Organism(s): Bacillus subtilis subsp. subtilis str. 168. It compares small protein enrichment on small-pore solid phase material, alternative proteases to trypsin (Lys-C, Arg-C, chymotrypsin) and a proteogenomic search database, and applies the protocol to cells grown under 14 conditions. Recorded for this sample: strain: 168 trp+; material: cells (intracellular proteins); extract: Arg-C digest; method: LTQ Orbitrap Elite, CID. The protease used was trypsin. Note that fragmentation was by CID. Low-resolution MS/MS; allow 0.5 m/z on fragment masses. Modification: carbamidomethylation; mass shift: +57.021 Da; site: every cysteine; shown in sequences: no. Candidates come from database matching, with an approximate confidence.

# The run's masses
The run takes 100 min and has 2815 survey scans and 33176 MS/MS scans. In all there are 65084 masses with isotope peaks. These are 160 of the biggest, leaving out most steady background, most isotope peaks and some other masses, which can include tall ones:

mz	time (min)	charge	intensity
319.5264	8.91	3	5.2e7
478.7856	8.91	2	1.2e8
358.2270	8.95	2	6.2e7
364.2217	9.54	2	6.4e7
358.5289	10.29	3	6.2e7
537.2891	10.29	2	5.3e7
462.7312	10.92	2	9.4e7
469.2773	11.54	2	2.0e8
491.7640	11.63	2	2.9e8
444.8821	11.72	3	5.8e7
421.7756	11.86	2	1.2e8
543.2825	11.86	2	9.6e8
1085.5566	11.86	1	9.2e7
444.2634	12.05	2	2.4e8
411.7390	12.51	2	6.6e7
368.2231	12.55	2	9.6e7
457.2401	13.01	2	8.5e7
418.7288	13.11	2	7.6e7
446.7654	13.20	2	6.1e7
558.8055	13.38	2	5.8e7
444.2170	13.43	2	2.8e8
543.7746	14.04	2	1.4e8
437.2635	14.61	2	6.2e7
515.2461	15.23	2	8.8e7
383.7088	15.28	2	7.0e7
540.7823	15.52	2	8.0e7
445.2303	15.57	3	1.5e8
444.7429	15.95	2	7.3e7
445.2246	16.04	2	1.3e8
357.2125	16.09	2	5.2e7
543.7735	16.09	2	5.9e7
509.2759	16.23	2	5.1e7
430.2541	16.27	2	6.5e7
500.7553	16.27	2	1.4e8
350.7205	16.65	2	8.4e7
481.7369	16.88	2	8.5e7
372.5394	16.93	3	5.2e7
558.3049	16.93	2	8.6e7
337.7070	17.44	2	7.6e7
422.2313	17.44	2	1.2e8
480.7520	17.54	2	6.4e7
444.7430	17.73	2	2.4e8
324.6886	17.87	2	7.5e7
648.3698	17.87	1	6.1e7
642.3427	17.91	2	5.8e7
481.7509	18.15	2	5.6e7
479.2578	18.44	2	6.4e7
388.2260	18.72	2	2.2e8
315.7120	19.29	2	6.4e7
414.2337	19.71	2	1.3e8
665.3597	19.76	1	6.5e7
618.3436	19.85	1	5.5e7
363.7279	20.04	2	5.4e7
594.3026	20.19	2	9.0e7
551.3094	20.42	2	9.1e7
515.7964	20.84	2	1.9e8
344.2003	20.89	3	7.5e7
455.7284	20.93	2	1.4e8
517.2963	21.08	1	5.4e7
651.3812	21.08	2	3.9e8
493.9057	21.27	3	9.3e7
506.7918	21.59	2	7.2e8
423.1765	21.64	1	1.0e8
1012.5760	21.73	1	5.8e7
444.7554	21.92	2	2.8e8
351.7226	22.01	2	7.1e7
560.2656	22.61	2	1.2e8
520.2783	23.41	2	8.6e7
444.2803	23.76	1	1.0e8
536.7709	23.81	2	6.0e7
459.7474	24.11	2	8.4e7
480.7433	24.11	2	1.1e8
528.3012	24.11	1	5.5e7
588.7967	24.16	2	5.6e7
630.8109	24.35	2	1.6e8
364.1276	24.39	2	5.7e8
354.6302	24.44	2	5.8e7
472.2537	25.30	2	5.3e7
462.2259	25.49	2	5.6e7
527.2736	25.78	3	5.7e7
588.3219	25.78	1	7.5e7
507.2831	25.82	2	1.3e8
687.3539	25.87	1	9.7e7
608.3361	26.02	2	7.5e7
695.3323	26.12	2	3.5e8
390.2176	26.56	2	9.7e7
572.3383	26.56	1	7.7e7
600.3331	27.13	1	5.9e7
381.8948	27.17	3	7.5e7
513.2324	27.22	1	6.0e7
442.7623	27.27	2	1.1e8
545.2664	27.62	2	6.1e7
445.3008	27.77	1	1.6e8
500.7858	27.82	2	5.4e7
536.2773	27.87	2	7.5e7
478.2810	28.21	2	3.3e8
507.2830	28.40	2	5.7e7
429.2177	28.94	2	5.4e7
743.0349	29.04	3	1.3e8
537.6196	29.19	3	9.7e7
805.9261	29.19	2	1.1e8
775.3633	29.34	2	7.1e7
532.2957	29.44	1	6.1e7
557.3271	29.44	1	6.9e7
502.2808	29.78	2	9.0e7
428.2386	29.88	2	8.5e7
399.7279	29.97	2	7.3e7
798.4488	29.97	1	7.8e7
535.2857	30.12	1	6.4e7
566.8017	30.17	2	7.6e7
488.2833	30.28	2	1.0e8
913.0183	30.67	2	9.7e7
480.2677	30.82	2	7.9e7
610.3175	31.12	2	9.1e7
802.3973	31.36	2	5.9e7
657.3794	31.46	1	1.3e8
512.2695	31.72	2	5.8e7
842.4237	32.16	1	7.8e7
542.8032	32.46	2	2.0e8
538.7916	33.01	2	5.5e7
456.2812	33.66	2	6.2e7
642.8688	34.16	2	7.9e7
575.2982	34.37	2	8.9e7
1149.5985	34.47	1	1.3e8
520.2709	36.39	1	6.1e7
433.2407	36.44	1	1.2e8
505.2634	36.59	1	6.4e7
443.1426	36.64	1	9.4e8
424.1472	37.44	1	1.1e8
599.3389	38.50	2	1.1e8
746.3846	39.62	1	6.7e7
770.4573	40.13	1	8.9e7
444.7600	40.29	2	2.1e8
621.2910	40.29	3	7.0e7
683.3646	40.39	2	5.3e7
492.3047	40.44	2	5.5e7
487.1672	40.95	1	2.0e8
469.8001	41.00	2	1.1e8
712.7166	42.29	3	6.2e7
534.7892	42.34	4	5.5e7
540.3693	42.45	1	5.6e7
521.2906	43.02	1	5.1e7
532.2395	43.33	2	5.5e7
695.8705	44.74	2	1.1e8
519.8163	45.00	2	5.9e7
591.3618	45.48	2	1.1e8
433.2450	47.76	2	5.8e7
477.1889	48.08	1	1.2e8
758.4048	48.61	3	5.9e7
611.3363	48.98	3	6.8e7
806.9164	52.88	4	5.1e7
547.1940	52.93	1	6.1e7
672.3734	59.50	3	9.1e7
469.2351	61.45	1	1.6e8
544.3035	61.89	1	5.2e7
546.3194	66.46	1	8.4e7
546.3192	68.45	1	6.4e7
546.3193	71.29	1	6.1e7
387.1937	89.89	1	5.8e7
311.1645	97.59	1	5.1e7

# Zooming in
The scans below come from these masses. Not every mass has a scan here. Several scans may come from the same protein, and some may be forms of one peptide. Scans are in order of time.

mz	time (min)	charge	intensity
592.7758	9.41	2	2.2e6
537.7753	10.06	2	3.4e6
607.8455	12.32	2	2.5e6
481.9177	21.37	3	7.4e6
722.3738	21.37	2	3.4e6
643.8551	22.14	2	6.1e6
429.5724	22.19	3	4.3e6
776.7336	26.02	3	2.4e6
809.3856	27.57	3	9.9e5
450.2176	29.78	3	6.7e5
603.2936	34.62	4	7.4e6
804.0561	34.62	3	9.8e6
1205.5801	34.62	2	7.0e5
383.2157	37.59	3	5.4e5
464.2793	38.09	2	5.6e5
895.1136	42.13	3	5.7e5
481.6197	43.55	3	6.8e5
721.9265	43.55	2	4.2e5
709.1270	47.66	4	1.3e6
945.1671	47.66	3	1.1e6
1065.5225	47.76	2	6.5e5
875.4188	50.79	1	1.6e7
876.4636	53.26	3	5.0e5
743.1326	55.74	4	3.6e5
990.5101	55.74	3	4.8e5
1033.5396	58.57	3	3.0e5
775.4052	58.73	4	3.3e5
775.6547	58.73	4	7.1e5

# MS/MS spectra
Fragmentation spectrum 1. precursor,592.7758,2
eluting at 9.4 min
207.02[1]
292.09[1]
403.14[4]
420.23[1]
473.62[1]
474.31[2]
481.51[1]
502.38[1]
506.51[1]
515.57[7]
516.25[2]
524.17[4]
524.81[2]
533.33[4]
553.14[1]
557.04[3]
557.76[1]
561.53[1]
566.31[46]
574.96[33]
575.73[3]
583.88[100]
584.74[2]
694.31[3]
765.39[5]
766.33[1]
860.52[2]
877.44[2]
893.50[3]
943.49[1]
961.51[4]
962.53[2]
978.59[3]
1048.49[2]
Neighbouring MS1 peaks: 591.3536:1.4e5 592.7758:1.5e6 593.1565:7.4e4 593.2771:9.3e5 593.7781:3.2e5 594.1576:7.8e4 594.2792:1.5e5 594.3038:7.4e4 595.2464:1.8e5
Explained peaks:
y5: 566.31
y6 +K: 694.31
y7 +A: 765.39
y8 +Q: 893.50
b7: 877.44
b8 +T: 978.59
b9 2+ +S: 533.33
b3-NH3: 403.14
b7-NH3: 860.52
b8-NH3: 961.51
b9-NH3: 1048.49
p-H2O 2+: 583.88
y7 isotope: 766.33
b8-NH3 isotope: 962.53
Candidates: {"QYQAKEETST": "99%"}
Source protein: Small ribosomal subunit protein bS1 homolog (ypfD, P38494)

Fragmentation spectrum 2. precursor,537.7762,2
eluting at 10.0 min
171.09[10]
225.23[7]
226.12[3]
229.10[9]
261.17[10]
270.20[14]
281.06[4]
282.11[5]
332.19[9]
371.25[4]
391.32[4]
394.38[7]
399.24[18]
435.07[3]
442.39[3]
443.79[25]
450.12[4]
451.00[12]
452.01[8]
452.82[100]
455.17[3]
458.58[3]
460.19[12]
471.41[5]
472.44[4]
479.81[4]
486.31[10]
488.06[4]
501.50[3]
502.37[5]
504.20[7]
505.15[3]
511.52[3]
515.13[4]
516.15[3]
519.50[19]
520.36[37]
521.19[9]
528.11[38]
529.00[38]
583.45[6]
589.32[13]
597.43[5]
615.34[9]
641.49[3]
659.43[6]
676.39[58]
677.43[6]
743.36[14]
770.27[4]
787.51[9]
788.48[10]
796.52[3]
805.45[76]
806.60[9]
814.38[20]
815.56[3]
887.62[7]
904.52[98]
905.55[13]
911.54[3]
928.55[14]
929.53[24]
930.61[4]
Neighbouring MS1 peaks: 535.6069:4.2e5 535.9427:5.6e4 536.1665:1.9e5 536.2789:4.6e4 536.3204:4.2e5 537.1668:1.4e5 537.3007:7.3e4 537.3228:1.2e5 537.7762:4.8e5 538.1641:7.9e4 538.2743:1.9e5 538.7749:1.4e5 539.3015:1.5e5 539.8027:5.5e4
Explained peaks:
y2 +NK: 261.17
y3 +A: 332.19
y4 +Q: 460.19
y5 +E: 589.32
y6 +S: 676.39
y7 +E: 805.45
y8 +V: 904.52
y8 2+: 452.82
y9 2+ +V: 502.37
b2 +AV: 171.09
b3 +V: 270.20
b4 +E: 399.24
b5 +S: 486.31
b6 +E: 615.34
b7 +Q: 743.36
b8 +A: 814.38
b9 +N: 928.55
y8-H2O 2+: 443.79
a4: 371.25
p-H2O 2+: 529.00
y6 isotope: 677.43
y7 isotope: 806.60
b8 isotope: 815.56
y8 isotope: 905.55
Candidates: {"AVVESEQANK": "99%"}
Source protein: Small ribosomal subunit protein bS1 homolog (ypfD, P38494)

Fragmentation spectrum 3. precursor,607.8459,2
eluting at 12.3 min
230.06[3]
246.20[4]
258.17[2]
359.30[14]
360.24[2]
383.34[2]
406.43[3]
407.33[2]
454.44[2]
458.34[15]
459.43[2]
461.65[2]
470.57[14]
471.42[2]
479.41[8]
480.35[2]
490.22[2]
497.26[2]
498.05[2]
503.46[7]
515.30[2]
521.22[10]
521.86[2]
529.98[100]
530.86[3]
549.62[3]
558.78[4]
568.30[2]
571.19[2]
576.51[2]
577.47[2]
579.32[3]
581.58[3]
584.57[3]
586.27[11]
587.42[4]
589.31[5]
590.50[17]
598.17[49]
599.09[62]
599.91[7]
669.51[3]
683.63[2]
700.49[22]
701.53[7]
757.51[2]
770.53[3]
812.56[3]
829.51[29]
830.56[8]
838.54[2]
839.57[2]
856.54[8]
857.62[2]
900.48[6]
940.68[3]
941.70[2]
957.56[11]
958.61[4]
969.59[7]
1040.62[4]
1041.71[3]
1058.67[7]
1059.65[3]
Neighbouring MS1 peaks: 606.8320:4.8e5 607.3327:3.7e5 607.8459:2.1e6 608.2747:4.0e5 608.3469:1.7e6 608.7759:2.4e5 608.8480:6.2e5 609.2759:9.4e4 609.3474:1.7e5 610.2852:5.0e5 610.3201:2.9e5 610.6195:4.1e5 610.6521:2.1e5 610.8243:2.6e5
Explained peaks:
y2 +AR: 246.20
y3 +I: 359.30
y4 +V: 458.34
y5 +K: 586.27
y6 +N: 700.49
y7 +E: 829.51
y8 +Q: 957.56
y8 2+: 479.41
y9 +T: 1058.67
y9 2+: 529.98
b3 +GVT: 258.17
b5 +QE: 515.30
b7 +NK: 757.51
b8 +V: 856.54
b9 +I: 969.59
y7-NH3: 812.56
y8-H2O 2+: 470.57
b5-H2O: 497.26
b8-H2O: 838.54
p-H2O 2+: 599.09
y3 isotope: 360.24
y4 isotope: 459.43
y5 isotope: 587.42
y6 isotope: 701.53
y7 isotope: 830.56
b8 isotope: 857.62
y8 isotope: 958.61
y9 isotope: 1059.65
Candidates: {"GVTQENKVIAR": "99%"}
Source protein: Immunity protein YqcF (yqcF, P45941)

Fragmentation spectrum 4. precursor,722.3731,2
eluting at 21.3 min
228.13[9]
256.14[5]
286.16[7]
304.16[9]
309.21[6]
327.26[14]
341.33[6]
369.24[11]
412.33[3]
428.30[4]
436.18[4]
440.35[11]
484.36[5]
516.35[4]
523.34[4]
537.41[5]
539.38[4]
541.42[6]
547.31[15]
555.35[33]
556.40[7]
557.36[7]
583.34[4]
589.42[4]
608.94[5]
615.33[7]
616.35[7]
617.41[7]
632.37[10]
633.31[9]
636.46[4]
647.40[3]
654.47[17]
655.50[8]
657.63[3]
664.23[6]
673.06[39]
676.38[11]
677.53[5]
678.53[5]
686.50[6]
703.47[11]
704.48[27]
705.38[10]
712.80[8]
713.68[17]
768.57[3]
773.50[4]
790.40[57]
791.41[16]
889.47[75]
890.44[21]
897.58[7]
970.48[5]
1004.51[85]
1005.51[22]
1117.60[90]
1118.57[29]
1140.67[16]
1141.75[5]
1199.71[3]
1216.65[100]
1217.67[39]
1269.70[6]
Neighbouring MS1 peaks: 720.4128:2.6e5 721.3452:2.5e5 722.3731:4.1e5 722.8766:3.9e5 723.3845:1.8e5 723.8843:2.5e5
Explained peaks:
y2 +ER: 304.16
y4 +NE: 547.31
y5 +E: 676.38
y6 +N: 790.40
y7 +V: 889.47
y8 +D: 1004.51
y9 +L: 1117.60
y10 +V: 1216.65
y10 2+: 608.94
y11 2+ +K: 673.06
b2 +VK: 228.13
b3 +V: 327.26
b4 +L: 440.35
b5 +D: 555.35
b6 +V: 654.47
b7 +N: 768.57
b8 +E: 897.58
b10 +NE: 1140.67
b11 +E: 1269.70
y2-H2O: 286.16
y10-NH3: 1199.71
b3-H2O: 309.21
b5-H2O: 537.41
b6-H2O: 636.46
a4: 412.33
p-H2O 2+: 713.68
b5 isotope: 556.40
b6 isotope: 655.50
y5 isotope: 677.53
y6 isotope: 791.41
y7 isotope: 890.44
y8 isotope: 1005.51
y9 isotope: 1118.57
b10 isotope: 1141.75
y10 isotope: 1217.67
Candidates: {"VKVLDVNENEER": "99%"}
Source protein: Small ribosomal subunit protein bS1 homolog (ypfD, P38494)

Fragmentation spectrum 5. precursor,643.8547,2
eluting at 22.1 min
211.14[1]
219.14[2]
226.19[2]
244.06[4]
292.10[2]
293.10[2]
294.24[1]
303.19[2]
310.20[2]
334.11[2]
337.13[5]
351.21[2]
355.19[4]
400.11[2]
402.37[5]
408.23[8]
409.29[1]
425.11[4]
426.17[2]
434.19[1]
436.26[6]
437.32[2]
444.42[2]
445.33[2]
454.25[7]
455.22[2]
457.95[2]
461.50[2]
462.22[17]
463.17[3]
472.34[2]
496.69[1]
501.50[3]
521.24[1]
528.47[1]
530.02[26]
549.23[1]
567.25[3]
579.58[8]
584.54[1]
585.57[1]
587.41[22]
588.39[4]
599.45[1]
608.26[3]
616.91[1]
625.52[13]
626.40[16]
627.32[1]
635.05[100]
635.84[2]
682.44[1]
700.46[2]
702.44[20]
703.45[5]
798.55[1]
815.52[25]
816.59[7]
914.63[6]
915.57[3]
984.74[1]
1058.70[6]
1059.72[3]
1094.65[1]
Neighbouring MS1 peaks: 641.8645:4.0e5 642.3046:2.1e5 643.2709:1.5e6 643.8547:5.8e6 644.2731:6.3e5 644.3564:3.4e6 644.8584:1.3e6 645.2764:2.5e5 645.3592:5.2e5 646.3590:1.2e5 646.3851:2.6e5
Explained peaks:
y3 +VQR: 402.37
y5 +GK: 587.41
y6 +D: 702.44
y7 +L: 815.52
y7 2+: 408.23
y8 +V: 914.63
y8 2+: 457.95
y9 2+ +S: 501.50
y10 +G: 1058.70
y10 2+: 530.02
y11 2+ +V: 579.58
b7: 700.46
b4-H2O: 355.19
b5-H2O: 454.25
a5: 444.42
p-H2O 2+: 635.05
b5-H2O isotope: 455.22
y5 isotope: 588.39
y6 isotope: 703.45
y7 isotope: 816.59
y8 isotope: 915.57
y10 isotope: 1059.72
Candidates: {"EVGSVLDGKVQR": "99%"}
Source protein: Small ribosomal subunit protein bS1 homolog (ypfD, P38494)

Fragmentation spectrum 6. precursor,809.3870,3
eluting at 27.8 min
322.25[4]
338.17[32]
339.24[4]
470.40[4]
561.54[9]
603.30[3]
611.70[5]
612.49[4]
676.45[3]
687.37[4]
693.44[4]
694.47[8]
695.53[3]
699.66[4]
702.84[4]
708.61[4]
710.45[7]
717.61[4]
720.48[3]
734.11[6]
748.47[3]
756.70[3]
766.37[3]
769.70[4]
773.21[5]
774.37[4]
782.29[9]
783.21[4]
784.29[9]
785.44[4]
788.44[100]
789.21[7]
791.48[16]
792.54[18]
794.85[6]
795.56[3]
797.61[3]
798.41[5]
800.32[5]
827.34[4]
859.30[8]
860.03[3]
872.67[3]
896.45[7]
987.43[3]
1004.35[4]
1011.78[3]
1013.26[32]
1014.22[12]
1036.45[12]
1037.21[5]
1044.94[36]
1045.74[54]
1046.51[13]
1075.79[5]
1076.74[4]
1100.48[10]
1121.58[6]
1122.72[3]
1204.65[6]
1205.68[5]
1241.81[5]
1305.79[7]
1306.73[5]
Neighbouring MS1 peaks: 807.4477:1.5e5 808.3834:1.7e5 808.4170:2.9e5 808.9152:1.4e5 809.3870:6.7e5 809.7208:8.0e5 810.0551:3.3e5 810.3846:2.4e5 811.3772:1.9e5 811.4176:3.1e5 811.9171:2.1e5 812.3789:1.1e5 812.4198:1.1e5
Explained peaks:
y2 +YR: 338.17
y5 +QED: 710.45
y7 +AD: 896.45
y9 +PK: 1121.58
y9 2+: 561.54
y13 2+: 797.61
y16 2+ +M[Oxidation]RE: 1013.26
b10: 1204.65
b11 +T: 1305.79
b18 2+: 1044.94
y13-H2O 2+: 788.44
b6-NH3: 687.37
b14-H2O 2+: 792.54
b18-H2O 2+ or b18-NH3 2+: 1036.45
y9 isotope: 1122.72
b10 isotope: 1205.68
b11 isotope: 1306.73
Candidates: {"ISLSM[Oxidation]RELEETPKADQEDYR": "90%"}
Source protein: Small ribosomal subunit protein bS1 homolog (ypfD, P38494)

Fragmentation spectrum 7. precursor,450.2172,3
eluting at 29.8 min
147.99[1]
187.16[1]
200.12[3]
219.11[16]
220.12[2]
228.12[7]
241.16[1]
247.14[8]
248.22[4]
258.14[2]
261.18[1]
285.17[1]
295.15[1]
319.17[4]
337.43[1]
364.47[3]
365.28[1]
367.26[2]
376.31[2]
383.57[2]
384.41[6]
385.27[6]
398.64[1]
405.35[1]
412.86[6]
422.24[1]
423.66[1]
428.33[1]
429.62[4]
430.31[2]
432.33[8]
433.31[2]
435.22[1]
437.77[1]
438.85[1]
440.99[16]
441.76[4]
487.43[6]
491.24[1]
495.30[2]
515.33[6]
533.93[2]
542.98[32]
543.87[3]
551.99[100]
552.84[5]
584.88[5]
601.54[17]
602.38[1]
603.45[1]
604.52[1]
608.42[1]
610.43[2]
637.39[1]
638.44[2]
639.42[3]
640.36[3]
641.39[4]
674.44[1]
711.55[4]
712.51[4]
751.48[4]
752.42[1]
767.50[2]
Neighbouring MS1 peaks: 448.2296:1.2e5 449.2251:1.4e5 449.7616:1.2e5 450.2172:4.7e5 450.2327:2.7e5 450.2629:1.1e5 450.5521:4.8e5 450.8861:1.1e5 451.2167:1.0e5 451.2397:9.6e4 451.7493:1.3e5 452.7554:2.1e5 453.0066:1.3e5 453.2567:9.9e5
Explained peaks:
y4: 495.30
y6 +TD: 711.55
y8 2+ +DF: 487.43
y9 2+ +E: 551.99
y10 2+ +V: 601.54
b2 +FV: 247.14
b5 +EDF: 638.44
y9-H2O 2+: 542.98
a2: 219.11
Candidates: {"FVEDFTDYKGK": "99%"}
Source protein: Small ribosomal subunit protein bS1 homolog (ypfD, P38494)

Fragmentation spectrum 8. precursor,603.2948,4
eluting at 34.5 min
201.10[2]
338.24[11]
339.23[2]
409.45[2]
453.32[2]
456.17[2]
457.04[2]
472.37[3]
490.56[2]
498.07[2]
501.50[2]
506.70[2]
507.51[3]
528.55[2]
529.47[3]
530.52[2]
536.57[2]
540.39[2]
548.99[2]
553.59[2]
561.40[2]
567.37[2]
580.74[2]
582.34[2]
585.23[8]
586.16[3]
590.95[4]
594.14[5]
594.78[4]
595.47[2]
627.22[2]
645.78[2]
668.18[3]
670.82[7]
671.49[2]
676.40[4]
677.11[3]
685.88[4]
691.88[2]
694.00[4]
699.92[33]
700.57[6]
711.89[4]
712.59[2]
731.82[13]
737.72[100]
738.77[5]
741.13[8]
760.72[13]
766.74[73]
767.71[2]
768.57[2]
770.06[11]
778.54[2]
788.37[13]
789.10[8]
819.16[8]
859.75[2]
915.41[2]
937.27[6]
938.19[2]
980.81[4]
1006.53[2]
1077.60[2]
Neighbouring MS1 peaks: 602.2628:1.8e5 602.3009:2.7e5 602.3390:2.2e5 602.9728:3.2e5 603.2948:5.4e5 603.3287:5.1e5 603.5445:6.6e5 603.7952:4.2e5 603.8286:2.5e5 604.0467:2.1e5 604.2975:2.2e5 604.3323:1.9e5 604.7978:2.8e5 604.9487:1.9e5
Explained peaks:
y2 +YR: 338.24
y3 +D: 453.32
y11 2+: 676.40
y12 2+ +E: 741.13
y17 3+: 699.92
y18 3+ +L: 737.72
y19 3+ +S: 766.74
b2 +IS: 201.10
b10 2+: 594.78
y8-H2O: 1006.53
y13-H2O 2+: 788.37
y19-H2O 3+ or y19-NH3 3+: 760.72
Candidates: {"ISLSMRELEETPKADQEDYR": "99%"}
Source protein: Small ribosomal subunit protein bS1 homolog (ypfD, P38494)

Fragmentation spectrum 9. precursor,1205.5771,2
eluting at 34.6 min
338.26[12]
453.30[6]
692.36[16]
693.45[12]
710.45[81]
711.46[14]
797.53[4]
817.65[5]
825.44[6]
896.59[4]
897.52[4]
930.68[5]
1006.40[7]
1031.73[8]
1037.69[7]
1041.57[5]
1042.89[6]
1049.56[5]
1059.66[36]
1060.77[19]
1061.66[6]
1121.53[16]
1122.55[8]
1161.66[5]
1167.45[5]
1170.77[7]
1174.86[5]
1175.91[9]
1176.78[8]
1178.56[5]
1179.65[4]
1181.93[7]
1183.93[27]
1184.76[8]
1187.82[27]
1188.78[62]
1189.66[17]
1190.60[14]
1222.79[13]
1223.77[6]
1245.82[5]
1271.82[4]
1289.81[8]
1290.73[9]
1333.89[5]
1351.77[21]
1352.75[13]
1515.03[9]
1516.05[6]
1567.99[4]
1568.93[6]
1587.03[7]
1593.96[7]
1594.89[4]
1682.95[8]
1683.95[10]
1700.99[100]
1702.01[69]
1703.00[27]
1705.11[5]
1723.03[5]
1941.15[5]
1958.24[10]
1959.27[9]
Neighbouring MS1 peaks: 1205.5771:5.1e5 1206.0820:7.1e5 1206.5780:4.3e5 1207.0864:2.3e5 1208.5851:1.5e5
Compared with scan 6, the neutral mass is about 16.00 Da lighter. Shared peaks include scan 6's y2, y5, y7, y9 and y13 2+. Shifted by that mass: scan 6's b10 to 1188.78, b11 to 1289.81.
Explained peaks:
y2 +YR: 338.26
y3 +D: 453.30
y5 +QE: 710.45
y6 +D: 825.44
y7 +A: 896.59
y9 +PK: 1121.53
y10 +T: 1222.79
y11 +E: 1351.77
y13 +LE: 1593.96
y13 2+: 797.53
y14 +E: 1723.03
b7: 817.65
b8 +L: 930.68
b9 +E: 1059.66
b10 +E: 1188.78
b11 +T: 1289.81
b13 +PK: 1515.03
b15 +AD: 1700.99
b17 +QE: 1958.24
y5-H2O: 692.36
y11-H2O: 1333.89
b9-H2O: 1041.57
b10-H2O: 1170.77
b11-H2O: 1271.82
b14-H2O: 1567.99
b14-NH3: 1568.93
b15-H2O: 1682.95
b15-NH3: 1683.95
b17-NH3: 1941.15
a9: 1031.73
y5 isotope: 711.46
b9 isotope: 1060.77
y9 isotope: 1122.55
b10 isotope: 1189.66
y10 isotope: 1223.77
y11 isotope: 1352.75
b13 isotope: 1516.05
y13 isotope: 1594.89
b15 isotope: 1702.01
b17 isotope: 1959.27
Candidates: {"ISLSMRELEETPKADQEDYR": "99%"}
Source protein: Small ribosomal subunit protein bS1 homolog (ypfD, P38494)

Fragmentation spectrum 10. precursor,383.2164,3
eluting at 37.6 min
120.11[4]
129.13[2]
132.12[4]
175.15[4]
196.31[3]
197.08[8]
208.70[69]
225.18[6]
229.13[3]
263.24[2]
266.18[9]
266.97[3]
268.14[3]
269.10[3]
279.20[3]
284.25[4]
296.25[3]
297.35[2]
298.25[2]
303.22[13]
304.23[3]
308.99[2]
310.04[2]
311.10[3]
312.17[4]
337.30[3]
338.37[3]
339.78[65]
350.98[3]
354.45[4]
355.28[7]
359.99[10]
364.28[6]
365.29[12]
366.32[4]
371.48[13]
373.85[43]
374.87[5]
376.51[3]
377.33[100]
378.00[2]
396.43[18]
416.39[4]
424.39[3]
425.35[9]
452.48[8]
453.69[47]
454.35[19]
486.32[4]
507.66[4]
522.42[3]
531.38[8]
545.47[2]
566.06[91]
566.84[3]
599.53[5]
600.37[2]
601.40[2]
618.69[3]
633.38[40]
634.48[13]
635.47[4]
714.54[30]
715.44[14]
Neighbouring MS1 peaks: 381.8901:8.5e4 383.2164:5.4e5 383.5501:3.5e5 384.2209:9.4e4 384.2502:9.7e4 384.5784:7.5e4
Explained peaks:
y1 +R: 175.15
y2 +K: 303.22
y3 +I: 416.39
y3 2+: 208.70
y4 +D: 531.38
y4 2+: 266.18
y5 2+ +F: 339.78
y6 2+ +I: 396.43
y7 2+ +D: 453.69
p-H2O 3+: 377.33
imm. F: 120.11
Candidates: {"QIDIFDIKR": "95%"}
Source protein: Immunity protein YqcF (yqcF, P45941)

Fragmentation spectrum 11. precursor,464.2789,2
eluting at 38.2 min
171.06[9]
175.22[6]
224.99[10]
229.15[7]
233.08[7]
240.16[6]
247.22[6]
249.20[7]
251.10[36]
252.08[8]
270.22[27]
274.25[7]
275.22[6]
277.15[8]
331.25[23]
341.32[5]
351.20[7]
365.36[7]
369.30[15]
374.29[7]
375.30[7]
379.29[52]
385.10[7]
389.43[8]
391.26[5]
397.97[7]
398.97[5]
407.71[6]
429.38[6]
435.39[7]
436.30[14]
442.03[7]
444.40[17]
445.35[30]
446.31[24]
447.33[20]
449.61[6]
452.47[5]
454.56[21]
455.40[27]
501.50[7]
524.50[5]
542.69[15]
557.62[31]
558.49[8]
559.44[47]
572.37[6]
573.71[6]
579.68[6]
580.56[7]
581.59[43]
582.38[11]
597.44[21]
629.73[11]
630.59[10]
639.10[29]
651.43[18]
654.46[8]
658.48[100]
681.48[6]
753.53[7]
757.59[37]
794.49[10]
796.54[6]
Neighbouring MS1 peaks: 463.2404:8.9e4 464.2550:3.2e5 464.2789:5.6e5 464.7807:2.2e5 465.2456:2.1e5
Explained peaks:
y1 +R: 175.22
y2 +V: 274.25
y3 +G: 331.25
y4 +I: 444.40
y5 +D: 559.44
y6 +V: 658.48
y7 +V: 757.59
y7 2+: 379.29
b2 +GL: 171.06
b3 +V: 270.22
b4 +V: 369.30
b6 +DI: 597.44
b7 +G: 654.46
b8 +V: 753.53
a4: 341.32
p-H2O 2+: 455.40
Candidates: {"GLVVDIGVR": "90%"}
Source protein: Small ribosomal subunit protein bS1 homolog (ypfD, P38494)

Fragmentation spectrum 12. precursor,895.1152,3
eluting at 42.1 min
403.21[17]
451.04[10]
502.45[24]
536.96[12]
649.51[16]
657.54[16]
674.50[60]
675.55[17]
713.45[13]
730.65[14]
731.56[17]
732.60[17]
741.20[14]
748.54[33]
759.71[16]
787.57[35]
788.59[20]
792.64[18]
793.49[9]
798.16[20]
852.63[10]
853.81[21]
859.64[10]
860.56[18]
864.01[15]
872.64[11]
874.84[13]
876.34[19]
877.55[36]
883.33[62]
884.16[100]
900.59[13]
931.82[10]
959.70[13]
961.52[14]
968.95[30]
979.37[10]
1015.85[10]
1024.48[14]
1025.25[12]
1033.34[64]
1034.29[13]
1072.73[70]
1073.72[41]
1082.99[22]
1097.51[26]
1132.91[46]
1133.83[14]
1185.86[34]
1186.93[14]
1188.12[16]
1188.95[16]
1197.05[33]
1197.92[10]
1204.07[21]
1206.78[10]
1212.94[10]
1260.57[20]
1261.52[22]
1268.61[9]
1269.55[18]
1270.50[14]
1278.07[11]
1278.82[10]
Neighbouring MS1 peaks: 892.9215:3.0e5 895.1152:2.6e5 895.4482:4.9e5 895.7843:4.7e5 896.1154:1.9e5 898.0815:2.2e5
Explained peaks:
y4: 502.45
y6 +GD: 674.50
y7 +I: 787.57
y8 +L: 900.59
y8 2+: 451.04
y10 +GD: 1072.73
y10 2+: 536.96
y11 +L: 1185.86
y14 2+ +GFQ: 759.71
y16 2+ +ST: 853.81
y18 2+ +ET: 968.95
y19 2+ +E: 1033.34
y20 2+ +K: 1097.51
y21 2+ +A: 1132.91
y22 2+ +Q: 1197.05
b6: 748.54
b7 +E: 877.55
b8-NH3: 961.52
y12 2+ or y6-NH3: 657.54
y6 isotope: 675.55
y7 isotope: 788.59
y10 isotope: 1073.72
y11 isotope: 1186.93
Candidates: {"QYQAKEETSTGFQLGDLIGDKLNK": "99%"}
Source protein: Small ribosomal subunit protein bS1 homolog (ypfD, P38494)

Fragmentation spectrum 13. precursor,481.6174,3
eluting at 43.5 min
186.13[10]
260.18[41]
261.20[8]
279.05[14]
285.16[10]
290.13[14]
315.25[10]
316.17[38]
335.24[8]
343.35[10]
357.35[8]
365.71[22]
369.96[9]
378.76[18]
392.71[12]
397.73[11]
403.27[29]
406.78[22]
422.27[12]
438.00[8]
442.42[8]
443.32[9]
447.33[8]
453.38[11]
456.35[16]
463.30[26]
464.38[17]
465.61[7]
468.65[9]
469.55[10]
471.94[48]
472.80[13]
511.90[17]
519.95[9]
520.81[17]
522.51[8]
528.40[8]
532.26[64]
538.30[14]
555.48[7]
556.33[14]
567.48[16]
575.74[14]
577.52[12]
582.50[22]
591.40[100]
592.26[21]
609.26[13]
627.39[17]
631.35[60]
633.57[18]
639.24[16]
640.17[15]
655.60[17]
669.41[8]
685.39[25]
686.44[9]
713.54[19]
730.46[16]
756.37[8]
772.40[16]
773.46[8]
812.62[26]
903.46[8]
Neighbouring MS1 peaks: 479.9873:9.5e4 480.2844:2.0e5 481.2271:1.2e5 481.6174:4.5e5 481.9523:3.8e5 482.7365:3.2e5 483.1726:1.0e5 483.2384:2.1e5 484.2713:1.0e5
Explained peaks:
y2 +DR: 290.13
y3 +L: 403.27
y4 +E: 532.26
y5 +V: 631.35
y5 2+: 316.17
y6 +V: 730.46
y6 2+: 365.71
y7 2+ +L: 422.27
y9 2+ +SL: 522.51
b2 +GK: 186.13
b7: 713.54
b8 +V: 812.62
b8 2+: 406.78
b9 2+ +V: 456.35
b10 2+ +E: 520.81
b11 2+ +L: 577.52
b10-H2O 2+: 511.90
Candidates: {"GKTLSLLVVELDR": "90%"}
Source protein: Small ribosomal subunit protein bS1 homolog (ypfD, P38494)

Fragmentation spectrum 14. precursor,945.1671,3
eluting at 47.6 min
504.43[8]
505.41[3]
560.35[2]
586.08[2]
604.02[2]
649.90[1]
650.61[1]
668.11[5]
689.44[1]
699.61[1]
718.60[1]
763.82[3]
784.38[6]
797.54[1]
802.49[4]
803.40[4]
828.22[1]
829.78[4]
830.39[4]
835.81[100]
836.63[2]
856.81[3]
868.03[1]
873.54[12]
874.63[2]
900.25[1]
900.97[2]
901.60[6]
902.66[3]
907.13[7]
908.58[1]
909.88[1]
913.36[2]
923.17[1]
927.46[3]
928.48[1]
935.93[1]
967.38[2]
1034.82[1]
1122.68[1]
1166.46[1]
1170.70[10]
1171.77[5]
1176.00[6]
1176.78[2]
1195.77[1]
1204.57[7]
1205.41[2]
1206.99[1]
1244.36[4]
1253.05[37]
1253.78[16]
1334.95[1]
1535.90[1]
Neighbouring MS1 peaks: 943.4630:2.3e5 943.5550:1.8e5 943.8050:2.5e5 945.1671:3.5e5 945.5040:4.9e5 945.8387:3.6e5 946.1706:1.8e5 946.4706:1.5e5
Explained peaks:
y7: 802.49
y8 +V: 901.60
y11 +PGD: 1170.70
y14 2+ +KVK: 763.82
y16 2+ +GE: 856.81
y17 2+ +I: 913.36
y21 2+: 1176.00
y22 2+ +G: 1204.57
y23 2+ +P: 1253.05
y23 3+: 835.81
y24 3+ +L: 873.54
y25 3+ +T: 907.13
b14: 1535.90
y8 isotope: 902.66
y11 isotope: 1171.77
Candidates: {"DTLPGPWNQIGEKVKPGDVLEGTVQR": "99%"}
Source protein: Small ribosomal subunit protein bS1 homolog (ypfD, P38494)

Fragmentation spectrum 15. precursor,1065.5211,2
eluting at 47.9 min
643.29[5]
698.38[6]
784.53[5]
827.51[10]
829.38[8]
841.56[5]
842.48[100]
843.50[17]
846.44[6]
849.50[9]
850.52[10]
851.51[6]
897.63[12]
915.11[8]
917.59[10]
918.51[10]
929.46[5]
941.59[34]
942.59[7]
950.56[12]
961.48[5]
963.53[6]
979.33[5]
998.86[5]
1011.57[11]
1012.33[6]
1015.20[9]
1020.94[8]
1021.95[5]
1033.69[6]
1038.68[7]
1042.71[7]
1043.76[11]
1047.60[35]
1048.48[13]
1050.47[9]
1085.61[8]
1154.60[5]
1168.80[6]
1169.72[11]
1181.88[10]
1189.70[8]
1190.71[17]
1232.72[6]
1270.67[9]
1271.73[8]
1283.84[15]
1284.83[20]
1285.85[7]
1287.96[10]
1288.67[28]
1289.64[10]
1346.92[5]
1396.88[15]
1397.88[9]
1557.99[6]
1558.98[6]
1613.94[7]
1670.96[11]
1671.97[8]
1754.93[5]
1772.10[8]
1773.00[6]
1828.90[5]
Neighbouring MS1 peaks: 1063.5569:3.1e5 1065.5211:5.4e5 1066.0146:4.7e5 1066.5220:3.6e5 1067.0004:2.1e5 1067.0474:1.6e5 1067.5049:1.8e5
Explained peaks:
y8: 842.48
y9 +V: 941.59
y11 +VQ[Deamidated]: 1169.72
y12 +D: 1284.83
y13 +I: 1397.88
y17 2+: 950.56
y18 2+ +E: 1015.20
b7: 846.44
b8 +D: 961.48
b10 +VQ[Deamidated]: 1189.70
b11 +V: 1288.67
b14 +PEV: 1613.94
b15 +G: 1670.96
b7-NH3: 829.38
b11-H2O: 1270.67
y8 isotope: 843.50
y9 isotope: 942.59
b11-H2O isotope: 1271.73
y12 isotope: 1285.85
b11 isotope: 1289.64
b15 isotope: 1671.97
Candidates: {"TEEMNQIDVQ[Deamidated]VPEVGDVVK": "90%"}
Source protein: Small ribosomal subunit protein bS1 homolog (ypfD, P38494)

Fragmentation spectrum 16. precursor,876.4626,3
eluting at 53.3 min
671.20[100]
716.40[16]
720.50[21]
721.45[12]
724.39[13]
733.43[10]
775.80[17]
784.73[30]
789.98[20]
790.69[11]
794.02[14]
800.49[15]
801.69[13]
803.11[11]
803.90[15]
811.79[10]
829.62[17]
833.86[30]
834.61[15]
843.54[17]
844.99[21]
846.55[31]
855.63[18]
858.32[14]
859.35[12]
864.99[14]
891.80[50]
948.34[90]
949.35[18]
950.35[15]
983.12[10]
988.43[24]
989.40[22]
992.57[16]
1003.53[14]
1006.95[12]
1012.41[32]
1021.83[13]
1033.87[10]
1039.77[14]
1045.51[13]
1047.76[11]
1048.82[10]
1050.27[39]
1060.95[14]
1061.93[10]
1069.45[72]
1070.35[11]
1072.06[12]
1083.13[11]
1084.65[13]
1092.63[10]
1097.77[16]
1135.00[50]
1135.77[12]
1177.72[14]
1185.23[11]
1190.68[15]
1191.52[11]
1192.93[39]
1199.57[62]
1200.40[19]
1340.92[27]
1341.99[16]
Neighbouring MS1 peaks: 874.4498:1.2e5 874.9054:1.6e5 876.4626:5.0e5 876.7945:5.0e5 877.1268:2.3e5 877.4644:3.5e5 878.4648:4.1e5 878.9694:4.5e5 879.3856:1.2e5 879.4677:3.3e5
Explained peaks:
y8: 843.54
y13: 1340.92
y13 2+: 671.20
y14 2+ +V: 720.50
y15 2+ +Q: 784.73
y17 2+ +DV: 891.80
y18 2+ +I: 948.34
y19 2+ +Q: 1012.41
y20 2+ +N: 1069.45
y21 2+ +M: 1135.00
y22 2+ +E: 1199.57
b6: 733.43
b7 +I: 846.55
b20 2+: 1084.65
y11-NH3: 1097.77
b6-NH3: 716.40
y13 isotope: 1341.99
Candidates: {"TEEMNQIDVQVPEVGDVVKGIVTK": "99%"}
Source protein: Small ribosomal subunit protein bS1 homolog (ypfD, P38494)

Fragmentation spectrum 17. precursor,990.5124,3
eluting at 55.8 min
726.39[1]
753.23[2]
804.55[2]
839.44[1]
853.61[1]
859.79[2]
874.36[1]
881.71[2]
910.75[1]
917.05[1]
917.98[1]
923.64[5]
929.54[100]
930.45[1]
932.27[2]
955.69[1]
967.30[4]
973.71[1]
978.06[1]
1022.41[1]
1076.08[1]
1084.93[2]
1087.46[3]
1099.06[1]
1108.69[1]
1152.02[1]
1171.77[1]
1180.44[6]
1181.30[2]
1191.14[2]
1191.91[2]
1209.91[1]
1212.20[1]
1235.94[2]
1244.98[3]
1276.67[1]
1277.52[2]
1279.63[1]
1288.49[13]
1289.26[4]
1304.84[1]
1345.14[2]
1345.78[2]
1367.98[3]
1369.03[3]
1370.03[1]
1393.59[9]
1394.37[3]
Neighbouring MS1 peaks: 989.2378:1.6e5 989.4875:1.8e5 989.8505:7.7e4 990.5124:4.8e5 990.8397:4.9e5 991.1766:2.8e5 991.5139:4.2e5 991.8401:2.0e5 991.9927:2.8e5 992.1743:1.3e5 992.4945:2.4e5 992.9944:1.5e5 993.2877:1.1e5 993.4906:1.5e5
Explained peaks:
y13 2+: 753.23
y19 2+: 1087.46
y21 2+ +GE: 1180.44
y22 2+ +E: 1244.98
y23 2+ +S: 1288.49
y24 2+ +I: 1345.14
y25 2+ +P: 1393.59
y25 3+: 929.54
b25 2+: 1369.03
Candidates: {"ALPISEGELQVAEKHGSDYLQDLLESK": "99%"}
Source protein: Immunity protein YqcF (yqcF, P45941)

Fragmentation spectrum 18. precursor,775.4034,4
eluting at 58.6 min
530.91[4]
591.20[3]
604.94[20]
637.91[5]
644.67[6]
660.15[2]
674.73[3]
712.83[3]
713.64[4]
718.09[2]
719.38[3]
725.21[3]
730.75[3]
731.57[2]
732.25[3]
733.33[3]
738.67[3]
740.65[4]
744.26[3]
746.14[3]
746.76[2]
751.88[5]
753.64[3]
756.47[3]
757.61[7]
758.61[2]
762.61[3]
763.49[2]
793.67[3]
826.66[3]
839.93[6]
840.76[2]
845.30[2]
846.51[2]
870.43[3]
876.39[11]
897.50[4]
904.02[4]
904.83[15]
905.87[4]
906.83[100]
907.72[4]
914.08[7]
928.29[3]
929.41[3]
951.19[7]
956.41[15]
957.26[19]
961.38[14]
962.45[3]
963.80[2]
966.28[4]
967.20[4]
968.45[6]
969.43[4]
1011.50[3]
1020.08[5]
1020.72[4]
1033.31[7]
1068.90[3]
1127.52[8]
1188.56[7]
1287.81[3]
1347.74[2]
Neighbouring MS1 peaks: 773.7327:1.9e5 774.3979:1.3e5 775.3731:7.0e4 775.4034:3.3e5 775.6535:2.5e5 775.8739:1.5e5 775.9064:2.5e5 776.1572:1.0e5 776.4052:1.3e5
Relative to scan 16, this peptide measures about 471.22 Da heavier. The peaks in common include scan 16's b6. Moved by the same mass, divided by the ion's charge: scan 16's y13 2+ to 906.83 (y17 2+ here), y14 2+ to 956.41 (y18 2+ here), y15 2+ to 1020.08 (y19 2+ here).
Explained peaks:
y6: 719.38
y17 2+: 906.83
y17 3+: 604.94
y18 2+ +V: 956.41
y19 2+ +Q: 1020.08
y26 3+: 957.26
b6: 733.33
b8 +ID: 961.38
b10 +VQ: 1188.56
b8 isotope: 962.45
Candidates: {"TEEMNQIDVQVPEVGDVVKGIVTKVEDK": "90%"}
Source protein: Small ribosomal subunit protein bS1 homolog (ypfD, P38494)

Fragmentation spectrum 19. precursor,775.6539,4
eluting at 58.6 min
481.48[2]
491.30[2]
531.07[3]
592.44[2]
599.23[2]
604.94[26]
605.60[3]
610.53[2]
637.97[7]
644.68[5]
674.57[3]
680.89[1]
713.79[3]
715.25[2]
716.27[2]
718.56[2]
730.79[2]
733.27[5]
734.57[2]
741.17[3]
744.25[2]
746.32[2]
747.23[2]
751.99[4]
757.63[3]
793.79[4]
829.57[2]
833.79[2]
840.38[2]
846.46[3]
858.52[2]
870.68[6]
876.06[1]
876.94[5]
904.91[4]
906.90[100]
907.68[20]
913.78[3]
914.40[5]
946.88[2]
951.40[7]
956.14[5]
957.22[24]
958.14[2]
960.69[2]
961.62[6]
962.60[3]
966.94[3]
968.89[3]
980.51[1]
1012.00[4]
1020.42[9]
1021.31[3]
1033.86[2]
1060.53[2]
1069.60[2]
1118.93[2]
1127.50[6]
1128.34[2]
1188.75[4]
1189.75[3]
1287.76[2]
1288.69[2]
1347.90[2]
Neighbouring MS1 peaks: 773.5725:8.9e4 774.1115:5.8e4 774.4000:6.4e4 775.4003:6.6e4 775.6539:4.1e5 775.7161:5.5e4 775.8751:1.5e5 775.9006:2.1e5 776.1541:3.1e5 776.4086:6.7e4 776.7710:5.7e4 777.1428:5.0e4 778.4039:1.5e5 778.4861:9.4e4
Explained peaks:
y14 2+: 744.25
y15 2+ +V: 793.79
y17 2+ +PE: 906.90
y17 3+: 604.94
y18 2+ +V: 956.14
y19 2+ +Q: 1020.42
y21 2+ +DV: 1127.50
y26 3+: 957.22
b4: 491.30
b7 +NQI: 846.46
b8 +D: 961.62
b10 +VQ: 1188.75
b11 +V: 1287.76
b7-NH3: 829.57
b8 isotope: 962.60
b10 isotope: 1189.75
b11 isotope: 1288.69
Candidates: {"TEEMNQIDVQVPEVGDVVKGIVTKVEDK selected as M+1": "95%"}
Source protein: Small ribosomal subunit protein bS1 homolog (ypfD, P38494)

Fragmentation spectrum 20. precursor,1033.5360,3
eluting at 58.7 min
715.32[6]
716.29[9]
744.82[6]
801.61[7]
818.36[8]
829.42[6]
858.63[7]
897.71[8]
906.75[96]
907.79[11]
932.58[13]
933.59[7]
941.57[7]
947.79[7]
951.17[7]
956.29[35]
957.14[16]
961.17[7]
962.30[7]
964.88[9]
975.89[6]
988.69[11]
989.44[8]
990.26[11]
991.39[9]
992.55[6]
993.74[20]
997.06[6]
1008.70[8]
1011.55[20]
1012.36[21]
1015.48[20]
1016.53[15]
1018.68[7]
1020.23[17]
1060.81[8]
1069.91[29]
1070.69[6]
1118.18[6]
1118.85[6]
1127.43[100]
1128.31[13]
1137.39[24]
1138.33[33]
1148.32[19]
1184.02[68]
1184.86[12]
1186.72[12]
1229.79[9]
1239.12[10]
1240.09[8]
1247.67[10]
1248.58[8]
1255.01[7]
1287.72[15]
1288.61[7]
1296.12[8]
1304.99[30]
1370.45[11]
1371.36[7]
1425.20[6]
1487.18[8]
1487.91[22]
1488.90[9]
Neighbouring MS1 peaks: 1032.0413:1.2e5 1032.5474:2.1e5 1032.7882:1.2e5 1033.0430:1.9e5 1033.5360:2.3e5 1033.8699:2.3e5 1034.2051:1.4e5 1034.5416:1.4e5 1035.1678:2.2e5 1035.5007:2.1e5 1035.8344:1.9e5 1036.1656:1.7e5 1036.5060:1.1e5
The same neutral mass as scan 18, in a different charge state and at about the same time. The peaks in common include scan 18's y17 2+, y18 2+ and y19 2+.
Explained peaks:
y9: 988.69
y17 2+: 906.75
y18 2+ +V: 956.29
y19 2+ +Q: 1020.23
y20 2+ +V: 1069.91
y21 2+ +D: 1127.43
y22 2+ +I: 1184.02
y23 2+ +Q: 1247.67
y25 2+ +MN: 1370.45
b11: 1287.72
b6-NH3: 716.29
b7-NH3: 829.42
y7 or a7: 818.36
y24 2+ or b24 2+: 1304.99
b11 isotope: 1288.61
Candidates: {"TEEMNQIDVQVPEVGDVVKGIVTKVEDK": "90%"}
Source protein: Small ribosomal subunit protein bS1 homolog (ypfD, P38494)

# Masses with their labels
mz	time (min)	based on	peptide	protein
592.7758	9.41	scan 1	QYQAKEETST	ypfD
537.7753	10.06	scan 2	AVVESEQANK	ypfD
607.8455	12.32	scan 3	GVTQENKVIAR	yqcF
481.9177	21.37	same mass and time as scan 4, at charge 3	VKVLDVNENEER	ypfD
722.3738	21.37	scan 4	VKVLDVNENEER	ypfD
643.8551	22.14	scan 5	EVGSVLDGKVQR	ypfD
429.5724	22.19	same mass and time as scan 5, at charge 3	EVGSVLDGKVQR	ypfD
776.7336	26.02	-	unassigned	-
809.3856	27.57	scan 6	ISLSM[Oxidation]RELEETPKADQEDYR	ypfD
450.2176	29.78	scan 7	FVEDFTDYKGK	ypfD
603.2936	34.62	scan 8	ISLSMRELEETPKADQEDYR	ypfD
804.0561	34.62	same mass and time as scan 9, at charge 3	ISLSMRELEETPKADQEDYR	ypfD
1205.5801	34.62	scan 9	ISLSMRELEETPKADQEDYR	ypfD
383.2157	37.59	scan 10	QIDIFDIKR	yqcF
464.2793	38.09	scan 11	GLVVDIGVR	ypfD
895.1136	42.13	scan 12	QYQAKEETSTGFQLGDLIGDKLNK	ypfD
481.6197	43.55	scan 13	GKTLSLLVVELDR	ypfD
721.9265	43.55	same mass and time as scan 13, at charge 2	GKTLSLLVVELDR	ypfD
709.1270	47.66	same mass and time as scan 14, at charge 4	DTLPGPWNQIGEKVKPGDVLEGTVQR	ypfD
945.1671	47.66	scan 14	DTLPGPWNQIGEKVKPGDVLEGTVQR	ypfD
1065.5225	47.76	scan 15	TEEMNQIDVQ[Deamidated]VPEVGDVVK	ypfD
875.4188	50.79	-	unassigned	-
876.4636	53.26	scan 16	TEEMNQIDVQVPEVGDVVKGIVTK	ypfD
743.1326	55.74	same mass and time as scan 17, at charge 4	ALPISEGELQVAEKHGSDYLQDLLESK	yqcF
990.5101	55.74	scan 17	ALPISEGELQVAEKHGSDYLQDLLESK	yqcF
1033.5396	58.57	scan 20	TEEMNQIDVQVPEVGDVVKGIVTKVEDK	ypfD
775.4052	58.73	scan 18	TEEMNQIDVQVPEVGDVVKGIVTKVEDK	ypfD
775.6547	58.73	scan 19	TEEMNQIDVQVPEVGDVVKGIVTKVEDK selected as M+1	ypfD

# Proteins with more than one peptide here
- Scans 1, 2, 4, 5, 6, 7, 8, 9, 11, 12, 13, 14, 15, 16, 18, 19 and 20: 13 peptides of Small ribosomal subunit protein bS1 homolog (ypfD, P38494). These scans cover residues 2-29, 116-124, 136-157, 168-177, 186-197, 257-282 and 325-380 of its 382 residues.
- Scans 3, 10 and 17: 3 peptides of Immunity protein YqcF (yqcF, P45941). These scans cover residues 2-12 and 153-188 of its 192 residues.